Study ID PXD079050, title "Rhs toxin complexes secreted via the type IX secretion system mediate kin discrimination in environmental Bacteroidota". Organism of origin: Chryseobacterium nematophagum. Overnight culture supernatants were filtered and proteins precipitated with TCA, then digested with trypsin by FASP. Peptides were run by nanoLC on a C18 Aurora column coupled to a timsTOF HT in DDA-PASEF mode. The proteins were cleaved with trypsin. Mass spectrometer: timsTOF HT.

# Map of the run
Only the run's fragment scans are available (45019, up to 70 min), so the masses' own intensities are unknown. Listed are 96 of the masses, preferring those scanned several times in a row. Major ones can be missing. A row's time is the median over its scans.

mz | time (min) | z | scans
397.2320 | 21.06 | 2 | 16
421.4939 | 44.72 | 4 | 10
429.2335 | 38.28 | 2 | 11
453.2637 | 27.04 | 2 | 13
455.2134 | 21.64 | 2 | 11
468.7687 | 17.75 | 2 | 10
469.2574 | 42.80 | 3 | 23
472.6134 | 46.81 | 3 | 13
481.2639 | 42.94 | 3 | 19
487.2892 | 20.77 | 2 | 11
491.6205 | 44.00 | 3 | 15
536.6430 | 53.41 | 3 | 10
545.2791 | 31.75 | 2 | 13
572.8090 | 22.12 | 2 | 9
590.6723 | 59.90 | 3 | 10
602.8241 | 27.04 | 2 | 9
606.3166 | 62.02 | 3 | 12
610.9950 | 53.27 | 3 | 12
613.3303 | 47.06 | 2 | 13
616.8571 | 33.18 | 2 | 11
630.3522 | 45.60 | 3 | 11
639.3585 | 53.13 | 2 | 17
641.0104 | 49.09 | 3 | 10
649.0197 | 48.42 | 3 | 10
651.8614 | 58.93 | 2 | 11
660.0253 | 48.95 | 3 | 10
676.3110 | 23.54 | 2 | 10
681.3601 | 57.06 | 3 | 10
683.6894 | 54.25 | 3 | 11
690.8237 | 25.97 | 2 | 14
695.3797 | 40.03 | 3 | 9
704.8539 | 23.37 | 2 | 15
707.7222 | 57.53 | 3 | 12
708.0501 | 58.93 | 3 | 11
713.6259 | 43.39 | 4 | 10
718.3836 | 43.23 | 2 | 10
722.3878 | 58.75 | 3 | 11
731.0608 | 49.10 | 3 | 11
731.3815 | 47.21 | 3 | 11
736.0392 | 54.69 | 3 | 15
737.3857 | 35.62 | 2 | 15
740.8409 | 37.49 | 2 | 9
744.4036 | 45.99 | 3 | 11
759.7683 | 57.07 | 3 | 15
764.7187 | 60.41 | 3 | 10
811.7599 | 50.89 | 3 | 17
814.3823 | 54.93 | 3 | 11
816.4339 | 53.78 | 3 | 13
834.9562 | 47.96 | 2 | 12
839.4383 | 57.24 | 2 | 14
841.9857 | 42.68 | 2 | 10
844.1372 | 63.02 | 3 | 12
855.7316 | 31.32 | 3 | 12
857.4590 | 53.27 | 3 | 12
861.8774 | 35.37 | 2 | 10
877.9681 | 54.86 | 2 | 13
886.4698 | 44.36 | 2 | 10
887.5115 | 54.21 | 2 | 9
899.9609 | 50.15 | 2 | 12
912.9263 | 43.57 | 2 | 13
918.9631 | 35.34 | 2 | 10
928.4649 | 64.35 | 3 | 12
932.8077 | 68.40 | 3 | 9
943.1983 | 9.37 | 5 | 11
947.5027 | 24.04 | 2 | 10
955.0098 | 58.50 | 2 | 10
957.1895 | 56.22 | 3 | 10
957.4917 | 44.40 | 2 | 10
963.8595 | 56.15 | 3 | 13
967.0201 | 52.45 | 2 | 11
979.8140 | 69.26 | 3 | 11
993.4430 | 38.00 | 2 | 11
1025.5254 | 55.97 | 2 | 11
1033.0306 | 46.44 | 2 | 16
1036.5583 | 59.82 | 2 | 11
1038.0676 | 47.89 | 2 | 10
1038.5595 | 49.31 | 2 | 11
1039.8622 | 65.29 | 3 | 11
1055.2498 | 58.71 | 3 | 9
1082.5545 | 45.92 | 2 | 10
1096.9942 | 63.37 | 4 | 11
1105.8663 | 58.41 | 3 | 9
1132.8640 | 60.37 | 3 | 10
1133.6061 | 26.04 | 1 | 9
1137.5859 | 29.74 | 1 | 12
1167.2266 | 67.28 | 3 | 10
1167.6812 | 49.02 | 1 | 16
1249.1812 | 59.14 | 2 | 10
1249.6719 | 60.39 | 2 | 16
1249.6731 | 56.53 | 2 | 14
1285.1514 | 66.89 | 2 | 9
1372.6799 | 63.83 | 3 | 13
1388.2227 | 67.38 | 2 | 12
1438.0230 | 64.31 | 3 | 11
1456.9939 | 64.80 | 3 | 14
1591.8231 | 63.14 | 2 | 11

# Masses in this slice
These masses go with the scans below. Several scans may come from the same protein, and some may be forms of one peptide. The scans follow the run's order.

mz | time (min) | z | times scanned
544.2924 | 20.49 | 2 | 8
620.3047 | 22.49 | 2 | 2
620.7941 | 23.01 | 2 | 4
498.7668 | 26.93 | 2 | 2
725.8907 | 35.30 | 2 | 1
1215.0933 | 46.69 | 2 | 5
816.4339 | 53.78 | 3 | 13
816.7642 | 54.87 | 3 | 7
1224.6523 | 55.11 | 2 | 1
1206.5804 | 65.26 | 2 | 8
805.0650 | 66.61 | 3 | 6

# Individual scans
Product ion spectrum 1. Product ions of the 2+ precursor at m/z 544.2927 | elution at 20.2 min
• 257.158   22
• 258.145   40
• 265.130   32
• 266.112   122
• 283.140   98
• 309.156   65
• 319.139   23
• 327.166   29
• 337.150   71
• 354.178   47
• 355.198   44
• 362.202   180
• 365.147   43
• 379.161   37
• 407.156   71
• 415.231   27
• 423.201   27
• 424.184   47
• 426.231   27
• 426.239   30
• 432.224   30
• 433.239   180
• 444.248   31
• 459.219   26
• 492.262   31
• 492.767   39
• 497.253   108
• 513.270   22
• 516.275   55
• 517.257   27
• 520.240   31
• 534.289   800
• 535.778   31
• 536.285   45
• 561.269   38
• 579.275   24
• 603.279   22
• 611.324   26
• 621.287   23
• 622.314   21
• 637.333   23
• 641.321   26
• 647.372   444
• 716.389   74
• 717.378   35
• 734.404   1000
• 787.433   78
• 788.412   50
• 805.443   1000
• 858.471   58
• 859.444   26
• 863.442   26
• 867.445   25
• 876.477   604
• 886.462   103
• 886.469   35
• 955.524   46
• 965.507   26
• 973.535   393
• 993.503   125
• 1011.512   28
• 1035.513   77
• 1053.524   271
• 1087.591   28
Candidates:
1) NPAASITASQK (confidence 99%)
Identified fragments:
| m/z | ion |
|---|---|
| 258.145 | y(2)-NH3+ |
| 265.130 | b(3)-H2O+ |
| 266.112 | b(3)-NH3+ |
| 283.140 | b(3)+ |
| 327.166 | int. PAAS |
| 337.150 | b(4)-NH3+ |
| 354.178 | b(4)+ |
| 362.202 | y(3)+ |
| 415.231 | y(4)-H2O+ |
| 423.201 | b(5)-H2O+ |
| 424.184 | b(5)-NH3+ |
| 433.239 | y(4)+ |
| 516.275 | y(5)-H2O+ |
| 517.257 | y(5)-NH3+ |
| 534.289 | y(5)+ |
| 535.778 | precursor-NH3++ |
| 536.285 | b(6)-H2O+ |
| 637.333 | b(7)-H2O+ |
| 647.372 | y(6)+ |
| 716.389 | y(7)-H2O+ |
| 717.378 | y(7)-NH3+ |
| 734.404 | y(7)+ |
| 787.433 | y(8)-H2O+ |
| 788.412 | y(8)-NH3+ |
| 805.443 | y(8)+ |
| 858.471 | y(9)-H2O+ |
| 859.444 | y(9)-NH3+ |
| 876.477 | y(9)+ |
| 955.524 | y(10)-H2O+ |
| 973.535 | y(10)+ |

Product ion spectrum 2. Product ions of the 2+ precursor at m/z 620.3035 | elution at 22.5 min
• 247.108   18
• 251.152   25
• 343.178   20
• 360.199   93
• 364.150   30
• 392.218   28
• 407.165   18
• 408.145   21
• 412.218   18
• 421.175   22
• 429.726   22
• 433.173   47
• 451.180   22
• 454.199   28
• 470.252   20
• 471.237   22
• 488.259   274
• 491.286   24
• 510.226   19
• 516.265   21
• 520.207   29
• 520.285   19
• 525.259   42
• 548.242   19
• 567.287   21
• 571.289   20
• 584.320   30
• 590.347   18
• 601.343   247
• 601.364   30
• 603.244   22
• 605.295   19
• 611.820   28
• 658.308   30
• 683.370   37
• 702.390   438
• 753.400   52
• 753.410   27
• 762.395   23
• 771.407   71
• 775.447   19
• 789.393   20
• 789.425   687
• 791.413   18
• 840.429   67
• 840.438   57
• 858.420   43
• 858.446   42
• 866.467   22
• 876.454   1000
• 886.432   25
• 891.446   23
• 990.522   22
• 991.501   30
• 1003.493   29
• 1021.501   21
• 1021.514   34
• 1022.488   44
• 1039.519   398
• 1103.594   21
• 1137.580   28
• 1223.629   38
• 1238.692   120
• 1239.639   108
Candidates:
1) AEYSSTLQNAR (confidence 99%)
Identified fragments:
| m/z | ion |
|---|---|
| 343.178 | y(3)-NH3+ |
| 360.199 | y(3)+ |
| 364.150 | b(3)+ |
| 429.726 | y(8)-H2O++ |
| 433.173 | b(4)-H2O+ |
| 451.180 | b(4)+ |
| 471.237 | y(4)-NH3+ |
| 488.259 | y(4)+ |
| 520.207 | b(5)-H2O+ |
| 584.320 | y(5)-NH3+ |
| 601.343 | y(5)+ |
| 702.390 | y(6)+ |
| 771.407 | y(7)-H2O+ |
| 789.425 | y(7)+ |
| 858.446 | y(8)-H2O+ |
| 876.454 | y(8)+ |
| 1021.501 | y(9)-H2O+ |
| 1022.488 | y(9)-NH3+ |
| 1039.519 | y(9)+ |

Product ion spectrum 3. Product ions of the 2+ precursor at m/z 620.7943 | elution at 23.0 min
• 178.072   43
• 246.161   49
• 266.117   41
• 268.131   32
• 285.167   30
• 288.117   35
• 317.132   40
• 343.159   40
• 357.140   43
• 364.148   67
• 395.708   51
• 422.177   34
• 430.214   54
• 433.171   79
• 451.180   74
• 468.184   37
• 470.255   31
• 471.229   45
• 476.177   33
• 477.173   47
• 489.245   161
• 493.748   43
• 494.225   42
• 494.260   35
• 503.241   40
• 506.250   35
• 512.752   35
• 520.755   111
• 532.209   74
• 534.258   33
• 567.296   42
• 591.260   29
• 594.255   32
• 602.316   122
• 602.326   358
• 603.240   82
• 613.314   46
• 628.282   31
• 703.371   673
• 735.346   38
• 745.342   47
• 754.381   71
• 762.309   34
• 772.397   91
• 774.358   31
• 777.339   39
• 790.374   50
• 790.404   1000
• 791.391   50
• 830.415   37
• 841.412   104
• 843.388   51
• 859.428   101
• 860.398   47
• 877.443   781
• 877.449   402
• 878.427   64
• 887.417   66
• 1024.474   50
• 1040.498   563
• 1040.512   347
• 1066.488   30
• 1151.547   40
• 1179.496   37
Relative to scan 2, the neutral mass is about 0.98 Da heavier. Shared peaks include that scan's b(3)+ and b(4)+. Moved by the same mass: scan 2's y(4)+ to 489.245, y(5)+ to 602.326, y(6)+ to 703.371, y(7)+ to 790.404, y(8)+ to 877.443.
Candidates:
1) AEYSSTLQ[Deamidated]NAR (confidence 70%)
2) AEYSSTLQN[Deamidated]AR (confidence 30%)
Identified fragments for the leading candidate:
| m/z | ion |
|---|---|
| 246.161 | y(2)+ |
| 364.148 | b(3)+ |
| 395.708 | y(7)++ |
| 430.214 | y(8)-H2O++ |
| 433.171 | b(4)-H2O+ |
| 451.180 | b(4)+ |
| 471.229 | y(4)-H2O+ |
| 489.245 | y(4)+ |
| 520.755 | y(9)++ |
| 602.326 | y(5)+ |
| 703.371 | y(6)+ |
| 772.397 | y(7)-H2O+ |
| 790.404 | y(7)+ |
| 859.428 | y(8)-H2O+ |
| 860.398 | y(8)-NH3+ |
| 877.443 | y(8)+ |
| 1040.498 | y(9)+ |
| 1066.488 | b(10)+ |
| 1151.547 | y(10)-H2O+ |

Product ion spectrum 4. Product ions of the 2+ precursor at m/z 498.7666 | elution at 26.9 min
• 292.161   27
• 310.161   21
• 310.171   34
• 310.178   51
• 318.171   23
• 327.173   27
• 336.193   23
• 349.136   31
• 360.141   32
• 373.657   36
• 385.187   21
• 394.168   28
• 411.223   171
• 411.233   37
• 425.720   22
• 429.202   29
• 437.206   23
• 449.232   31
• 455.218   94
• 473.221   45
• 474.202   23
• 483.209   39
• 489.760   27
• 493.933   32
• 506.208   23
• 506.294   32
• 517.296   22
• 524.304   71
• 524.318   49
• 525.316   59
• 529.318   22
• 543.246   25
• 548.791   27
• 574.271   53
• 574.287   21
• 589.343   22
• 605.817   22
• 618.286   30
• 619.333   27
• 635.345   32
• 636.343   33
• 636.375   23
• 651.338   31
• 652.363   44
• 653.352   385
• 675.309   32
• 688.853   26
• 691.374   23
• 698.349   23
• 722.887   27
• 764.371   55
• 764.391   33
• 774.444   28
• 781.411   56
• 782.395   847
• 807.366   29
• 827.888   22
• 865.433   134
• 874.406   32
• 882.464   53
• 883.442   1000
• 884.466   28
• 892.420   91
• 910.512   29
Candidates:
1) LTEQ[Deamidated]ITYK (confidence 98%)
Identified fragments:
| m/z | ion |
|---|---|
| 310.178 | y(2)+ |
| 318.171 | y(5)-H2O++ |
| 327.173 | y(5)++ |
| 360.141 | int. TEQ[Deamidated] |
| 411.223 | y(3)+ |
| 455.218 | b(4)-H2O+ |
| 473.221 | b(4)+ |
| 489.760 | precursor-H2O++ |
| 506.294 | y(4)-H2O+ |
| 524.304 | y(4)+ |
| 635.345 | y(5)-H2O+ |
| 653.352 | y(5)+ |
| 764.391 | y(6)-H2O+ |
| 782.395 | y(6)+ |
| 865.433 | y(7)-H2O+ |
| 883.442 | y(7)+ |

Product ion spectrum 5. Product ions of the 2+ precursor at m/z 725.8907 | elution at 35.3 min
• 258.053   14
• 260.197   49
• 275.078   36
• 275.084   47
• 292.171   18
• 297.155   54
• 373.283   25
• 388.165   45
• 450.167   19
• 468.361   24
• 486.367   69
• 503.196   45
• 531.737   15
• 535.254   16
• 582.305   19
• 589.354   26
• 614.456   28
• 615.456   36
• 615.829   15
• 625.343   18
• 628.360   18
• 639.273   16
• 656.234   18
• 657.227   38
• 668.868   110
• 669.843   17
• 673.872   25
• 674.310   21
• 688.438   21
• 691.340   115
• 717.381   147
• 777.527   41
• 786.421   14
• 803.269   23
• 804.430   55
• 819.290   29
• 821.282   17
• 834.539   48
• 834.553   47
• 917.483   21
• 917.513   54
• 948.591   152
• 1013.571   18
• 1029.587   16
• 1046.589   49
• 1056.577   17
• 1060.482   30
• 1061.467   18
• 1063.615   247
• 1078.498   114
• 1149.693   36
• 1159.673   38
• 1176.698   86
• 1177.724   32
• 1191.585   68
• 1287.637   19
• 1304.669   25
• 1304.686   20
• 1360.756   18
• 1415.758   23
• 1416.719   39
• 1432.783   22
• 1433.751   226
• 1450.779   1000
Candidates:
1) NC[Carbamidomethyl]IDNGYKLILK (confidence 99%)
Identified fragments:
| m/z | ion |
|---|---|
| 258.053 | b(2)-NH3+ |
| 260.197 | y(2)+ |
| 275.078 | b(2)+ |
| 373.283 | y(3)+ |
| 388.165 | b(3)+ |
| 486.367 | y(4)+ |
| 503.196 | b(4)+ |
| 614.456 | y(5)+ |
| 657.227 | b(6)-NH3+ |
| 668.868 | y(11)++ |
| 717.381 | precursor-NH3++ |
| 777.527 | y(6)+ |
| 834.539 | y(7)+ |
| 948.591 | y(8)+ |
| 1046.589 | y(9)-NH3+ |
| 1060.482 | b(9)-H2O+ |
| 1061.467 | b(9)-NH3+ |
| 1063.615 | y(9)+ |
| 1078.498 | b(9)+ |
| 1159.673 | y(10)-NH3+ |
| 1176.698 | y(10)+ |
| 1191.585 | b(10)+ |
| 1287.637 | b(11)-NH3+ |
| 1304.669 | b(11)+ |
| 1450.779 | precursor+ |

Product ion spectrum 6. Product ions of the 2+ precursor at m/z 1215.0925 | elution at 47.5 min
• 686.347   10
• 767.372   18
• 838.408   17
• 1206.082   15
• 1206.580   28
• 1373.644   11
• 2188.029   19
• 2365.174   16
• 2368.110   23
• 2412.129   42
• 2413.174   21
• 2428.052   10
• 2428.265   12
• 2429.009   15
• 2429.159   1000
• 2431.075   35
Candidates:
1) QLGGSATAGLEASM[Oxidation]STLAGSFDSVR (confidence 50%)
2) QLGGSATAGLESSMSTLAGSFDSVR (confidence 5%)
Identified fragments for the leading candidate:
| m/z | ion |
|---|---|
| 686.347 | b(8)+ |
| 767.372 | y(7)+ |
| 838.408 | y(8)+ |
| 1206.082 | precursor-H2O++ |
| 1206.580 | precursor-NH3++ |
| 1373.644 | y(13)+ |
| 2188.029 | y(23)+ |
| 2429.159 | precursor+ |

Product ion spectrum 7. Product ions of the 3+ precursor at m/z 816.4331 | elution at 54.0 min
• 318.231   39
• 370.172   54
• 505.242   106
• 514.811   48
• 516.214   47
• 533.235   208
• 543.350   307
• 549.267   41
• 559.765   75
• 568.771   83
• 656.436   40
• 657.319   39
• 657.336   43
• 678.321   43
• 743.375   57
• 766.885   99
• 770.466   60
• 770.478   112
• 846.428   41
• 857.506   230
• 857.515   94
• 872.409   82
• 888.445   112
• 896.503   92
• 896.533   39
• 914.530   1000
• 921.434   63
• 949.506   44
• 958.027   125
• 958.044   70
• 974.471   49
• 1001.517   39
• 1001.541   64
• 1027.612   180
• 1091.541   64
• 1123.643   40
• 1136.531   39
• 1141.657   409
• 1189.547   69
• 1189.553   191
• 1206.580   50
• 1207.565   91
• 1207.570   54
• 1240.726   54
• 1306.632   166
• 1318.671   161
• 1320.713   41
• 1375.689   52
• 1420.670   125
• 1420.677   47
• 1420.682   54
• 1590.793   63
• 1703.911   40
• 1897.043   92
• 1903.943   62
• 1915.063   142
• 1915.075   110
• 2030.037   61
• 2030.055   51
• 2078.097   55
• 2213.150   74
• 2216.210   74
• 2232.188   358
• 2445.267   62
Candidates:
1) TNPGYPIEYTAVNIGSNLPVTVK (confidence 99%)
Identified fragments:
| m/z | ion |
|---|---|
| 370.172 | b(4)+ |
| 505.242 | a(5)+ |
| 516.214 | b(5)-NH3+ |
| 533.235 | b(5)+ |
| 543.350 | y(5)+ |
| 656.436 | y(6)+ |
| 743.375 | b(7)+ |
| 770.478 | y(7)+ |
| 857.506 | y(8)+ |
| 872.409 | b(8)+ |
| 914.530 | y(9)+ |
| 949.506 | y(18)-NH3++ |
| 958.027 | y(18)++ |
| 1027.612 | y(10)+ |
| 1123.643 | y(11)-H2O+ |
| 1136.531 | b(10)+ |
| 1141.657 | y(11)+ |
| 1189.553 | b(11)-H2O+ |
| 1207.565 | b(11)+ |
| 1240.726 | y(12)+ |
| 1306.632 | b(12)+ |
| 1420.677 | b(13)+ |
| 1590.793 | b(15)+ |
| 1897.043 | y(18)-H2O+ |
| 1915.063 | y(18)+ |
| 2078.097 | y(19)+ |
| 2232.188 | y(21)+ |

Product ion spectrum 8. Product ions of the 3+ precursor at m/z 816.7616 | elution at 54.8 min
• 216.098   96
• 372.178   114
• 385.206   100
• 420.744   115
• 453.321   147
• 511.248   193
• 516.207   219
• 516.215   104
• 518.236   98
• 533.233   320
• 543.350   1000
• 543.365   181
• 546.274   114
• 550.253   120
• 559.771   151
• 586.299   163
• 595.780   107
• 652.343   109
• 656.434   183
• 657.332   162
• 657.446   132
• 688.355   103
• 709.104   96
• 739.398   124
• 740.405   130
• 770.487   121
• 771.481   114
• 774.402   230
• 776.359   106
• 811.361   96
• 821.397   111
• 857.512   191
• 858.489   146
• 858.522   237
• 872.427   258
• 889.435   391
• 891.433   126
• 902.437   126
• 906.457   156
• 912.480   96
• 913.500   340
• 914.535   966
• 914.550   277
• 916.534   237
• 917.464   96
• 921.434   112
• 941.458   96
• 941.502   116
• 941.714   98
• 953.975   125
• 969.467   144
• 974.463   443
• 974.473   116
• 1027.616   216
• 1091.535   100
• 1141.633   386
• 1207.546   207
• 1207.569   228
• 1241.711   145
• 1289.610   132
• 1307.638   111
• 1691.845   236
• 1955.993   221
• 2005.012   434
Relative to scan 7, the neutral mass is about 0.99 Da heavier. Shared peaks include scan 7's b(8)+, b(11)+, y(5)+, y(6)+, y(7)+, y(8)+, y(9)+ and y(10)+. Shifted by that mass: scan 7's y(12)+ to 1241.711.
Candidates:
1) TNPGYPIEYTAVN[Deamidated]IGSNLPVTVK (confidence 80%)
Identified fragments:
| m/z | ion |
|---|---|
| 216.098 | b(2)+ |
| 385.206 | int. VN[Deamidated]IG |
| 420.744 | y(8)-NH3++ |
| 516.207 | b(5)-NH3+ |
| 533.233 | b(5)+ |
| 543.350 | y(5)+ |
| 656.434 | y(6)+ |
| 770.487 | y(7)+ |
| 857.512 | y(8)+ |
| 872.427 | b(8)+ |
| 914.535 | y(9)+ |
| 1027.616 | y(10)+ |
| 1207.569 | b(11)+ |
| 1241.711 | y(12)+ |
| 1289.610 | b(12)-NH3+ |

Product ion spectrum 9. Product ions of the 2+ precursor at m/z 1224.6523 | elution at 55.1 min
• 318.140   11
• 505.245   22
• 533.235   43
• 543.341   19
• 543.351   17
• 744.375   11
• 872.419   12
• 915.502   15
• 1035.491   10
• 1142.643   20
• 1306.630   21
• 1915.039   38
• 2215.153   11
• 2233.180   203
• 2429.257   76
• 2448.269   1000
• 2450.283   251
Against scan 7, this peptide measures about 1.01 Da heavier. Recurring here: scan 7's b(5)+, b(8)+, b(12)+ and y(5)+. Shifted by that mass: scan 7's y(21)+ to 2233.180.
Candidates:
1) TNPGYPIEYTAVNIGSN[Deamidated]LPVTVK (confidence 75%)
2) TNPGYPIEYTAVN[Deamidated]IGSNLPVTVK (confidence 10%)
Identified fragments for the leading candidate:
| m/z | ion |
|---|---|
| 505.245 | a(5)+ |
| 533.235 | b(5)+ |
| 543.351 | y(5)+ |
| 872.419 | b(8)+ |
| 915.502 | y(9)+ |
| 1035.491 | b(9)+ |
| 1142.643 | y(11)+ |
| 1306.630 | b(12)+ |
| 2215.153 | y(21)-H2O+ |
| 2233.180 | y(21)+ |
| 2448.269 | precursor+ |

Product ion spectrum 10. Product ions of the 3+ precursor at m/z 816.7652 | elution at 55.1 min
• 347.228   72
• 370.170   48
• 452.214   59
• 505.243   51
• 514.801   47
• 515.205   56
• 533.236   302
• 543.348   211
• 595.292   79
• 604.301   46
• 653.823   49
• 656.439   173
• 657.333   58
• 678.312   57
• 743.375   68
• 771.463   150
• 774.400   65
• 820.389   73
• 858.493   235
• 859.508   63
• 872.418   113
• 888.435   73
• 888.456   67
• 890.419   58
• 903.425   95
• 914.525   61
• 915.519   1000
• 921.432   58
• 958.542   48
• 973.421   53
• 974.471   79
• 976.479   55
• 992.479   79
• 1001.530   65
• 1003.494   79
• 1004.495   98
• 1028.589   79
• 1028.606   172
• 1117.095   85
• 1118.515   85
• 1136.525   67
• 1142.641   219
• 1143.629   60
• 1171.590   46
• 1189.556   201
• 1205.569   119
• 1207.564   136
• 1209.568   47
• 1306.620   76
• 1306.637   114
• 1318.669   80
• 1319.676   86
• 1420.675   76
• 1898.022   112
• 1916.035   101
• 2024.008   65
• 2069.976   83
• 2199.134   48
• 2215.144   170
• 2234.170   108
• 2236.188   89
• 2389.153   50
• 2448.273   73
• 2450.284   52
Against scan 7, the neutral mass is about 1.00 Da heavier. The peaks in common include scan 7's b(7)+, b(8)+, b(10)+, b(11)+, b(12)+, b(13)+, y(5)+ and y(6)+. Moved by the same mass: that scan's y(7)+ to 771.463, y(8)+ to 858.493, y(9)+ to 915.519, y(10)+ to 1028.606, y(11)+ to 1142.641.
Candidates:
1) TNPGYPIEYTAVNIGSN[Deamidated]LPVTVK (confidence 99%)
Identified fragments:
| m/z | ion |
|---|---|
| 347.228 | y(3)+ |
| 370.170 | b(4)+ |
| 505.243 | a(5)+ |
| 514.801 | y(10)++ |
| 533.236 | b(5)+ |
| 543.348 | y(5)+ |
| 604.301 | int. PIEYT |
| 656.439 | y(6)+ |
| 743.375 | b(7)+ |
| 771.463 | y(7)+ |
| 858.493 | y(8)+ |
| 872.418 | b(8)+ |
| 915.519 | y(9)+ |
| 1028.606 | y(10)+ |
| 1117.095 | y(21)++ |
| 1118.515 | b(10)-H2O+ |
| 1136.525 | b(10)+ |
| 1142.641 | y(11)+ |
| 1189.556 | b(11)-H2O+ |
| 1207.564 | b(11)+ |
| 1306.637 | b(12)+ |
| 1420.675 | b(13)+ |
| 1898.022 | y(18)-H2O+ |
| 1916.035 | y(18)+ |
| 2215.144 | y(21)-H2O+ |
| 2448.273 | precursor+ |

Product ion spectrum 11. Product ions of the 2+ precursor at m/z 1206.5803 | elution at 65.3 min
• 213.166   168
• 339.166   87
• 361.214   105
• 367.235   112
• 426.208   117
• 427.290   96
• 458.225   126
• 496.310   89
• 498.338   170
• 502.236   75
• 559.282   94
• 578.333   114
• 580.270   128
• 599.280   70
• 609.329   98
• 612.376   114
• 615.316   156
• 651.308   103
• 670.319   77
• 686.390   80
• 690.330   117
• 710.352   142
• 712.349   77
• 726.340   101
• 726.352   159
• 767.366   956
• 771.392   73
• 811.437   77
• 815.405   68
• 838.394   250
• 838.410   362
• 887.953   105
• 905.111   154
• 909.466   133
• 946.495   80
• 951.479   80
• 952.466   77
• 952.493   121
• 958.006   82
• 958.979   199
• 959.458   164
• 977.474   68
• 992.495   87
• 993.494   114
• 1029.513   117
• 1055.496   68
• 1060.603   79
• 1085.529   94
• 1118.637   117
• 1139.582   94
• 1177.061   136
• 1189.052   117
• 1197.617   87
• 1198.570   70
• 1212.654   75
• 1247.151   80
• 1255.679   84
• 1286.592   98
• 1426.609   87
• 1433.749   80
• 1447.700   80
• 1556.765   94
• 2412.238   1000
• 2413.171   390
Candidates:
1) [Gln->pyro-Glu]-QLGGSATAGLEASM[Oxidation]STLAGSFDSVR (confidence 90%)
Identified fragments:
| m/z | ion |
|---|---|
| 339.166 | b(4)+ |
| 361.214 | y(3)+ |
| 580.270 | b(7)-H2O+ |
| 651.308 | b(8)-H2O+ |
| 710.352 | y(6)+ |
| 726.340 | b(9)+ |
| 767.366 | y(7)+ |
| 838.410 | y(8)+ |
| 951.479 | y(9)+ |
| 1085.529 | y(23)-H2O++ |
| 1139.582 | y(11)+ |
| 1286.592 | y(12)+ |

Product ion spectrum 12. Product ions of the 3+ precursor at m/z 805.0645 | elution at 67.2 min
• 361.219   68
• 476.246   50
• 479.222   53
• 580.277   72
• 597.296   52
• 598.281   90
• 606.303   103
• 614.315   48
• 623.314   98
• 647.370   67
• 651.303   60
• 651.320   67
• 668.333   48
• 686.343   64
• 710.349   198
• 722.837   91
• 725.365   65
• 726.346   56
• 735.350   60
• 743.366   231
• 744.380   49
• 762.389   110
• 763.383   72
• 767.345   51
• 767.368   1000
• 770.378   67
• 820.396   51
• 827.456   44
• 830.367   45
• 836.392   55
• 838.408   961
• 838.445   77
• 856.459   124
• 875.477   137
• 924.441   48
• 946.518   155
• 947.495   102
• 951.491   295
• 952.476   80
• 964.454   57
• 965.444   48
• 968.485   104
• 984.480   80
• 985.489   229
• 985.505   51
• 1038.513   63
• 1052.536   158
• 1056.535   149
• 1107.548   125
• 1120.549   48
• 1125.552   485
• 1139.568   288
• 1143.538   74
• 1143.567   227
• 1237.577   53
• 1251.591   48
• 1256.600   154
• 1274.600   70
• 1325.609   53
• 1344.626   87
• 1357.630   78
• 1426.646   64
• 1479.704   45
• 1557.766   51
Relative to scan 11, the neutral mass is about 1.03 Da heavier. Recurring here: that scan's y(3)+, y(6)+, y(7)+, y(8)+, y(9)+ and y(11)+.
Candidates:
1) QLGGSATAGLEASMSTLAGSFDSVR (confidence 99%)
Identified fragments:
| m/z | ion |
|---|---|
| 361.219 | y(3)+ |
| 476.246 | y(4)+ |
| 597.296 | b(7)-H2O+ |
| 598.281 | b(7)-NH3+ |
| 623.314 | y(5)+ |
| 668.333 | b(8)-H2O+ |
| 686.343 | b(8)+ |
| 710.349 | y(6)+ |
| 725.365 | b(9)-H2O+ |
| 726.346 | b(9)-NH3+ |
| 743.366 | b(9)+ |
| 767.368 | y(7)+ |
| 820.396 | y(8)-H2O+ |
| 838.408 | y(8)+ |
| 838.445 | b(10)-H2O+ |
| 856.459 | b(10)+ |
| 951.491 | y(9)+ |
| 985.489 | b(11)+ |
| 1038.513 | b(12)-H2O+ |
| 1052.536 | y(10)+ |
| 1056.535 | b(12)+ |
| 1125.552 | b(13)-H2O+ |
| 1139.568 | y(11)+ |
| 1143.567 | b(13)+ |
| 1256.600 | b(14)-H2O+ |
| 1274.600 | b(14)+ |
| 1344.626 | b(15)-NH3+ |
| 1357.630 | y(13)+ |
| 1557.766 | b(17)-H2O+ |

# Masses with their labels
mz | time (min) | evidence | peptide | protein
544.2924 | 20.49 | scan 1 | NPAASITASQK | Streptolysin O (A0A3M7LGB3)
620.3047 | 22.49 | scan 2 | AEYSSTLQNAR | Streptolysin O (A0A3M7LGB3)
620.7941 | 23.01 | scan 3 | AEYSSTLQ[Deamidated]NAR (site uncertain) | Streptolysin O (A0A3M7LGB3)
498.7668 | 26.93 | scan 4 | LTEQ[Deamidated]ITYK | Streptolysin O (A0A3M7LGB3)
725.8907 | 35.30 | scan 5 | NC[Carbamidomethyl]IDNGYKLILK | Streptolysin O (A0A3M7LGB3)
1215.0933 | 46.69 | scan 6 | QLGGSATAGLEASM[Oxidation]STLAGSFDSVR (uncertain) | Streptolysin O (A0A3M7LGB3), if the peptide is right
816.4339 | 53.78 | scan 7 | TNPGYPIEYTAVNIGSNLPVTVK | Streptolysin O (A0A3M7LGB3)
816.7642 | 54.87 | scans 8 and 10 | TNPGYPIEYTAVNIGSN[Deamidated]LPVTVK | Streptolysin O (A0A3M7LGB3)
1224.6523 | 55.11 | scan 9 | TNPGYPIEYTAVNIGSN[Deamidated]LPVTVK (site uncertain) | Streptolysin O (A0A3M7LGB3)
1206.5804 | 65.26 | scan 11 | [Gln->pyro-Glu]-QLGGSATAGLEASM[Oxidation]STLAGSFDSVR | Streptolysin O (A0A3M7LGB3)
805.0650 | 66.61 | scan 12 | QLGGSATAGLEASMSTLAGSFDSVR | Streptolysin O (A0A3M7LGB3)

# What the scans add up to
- Scans 1, 2, 3, 4, 5, 7, 9, 10, 11 and 12: 6 peptides of Streptolysin O (D1632_04105, A0A3M7LGB3). These scans cover residues 293-314, 319-343 and 355-397 of its 531 residues. Scans 6 and 8 may belong here too.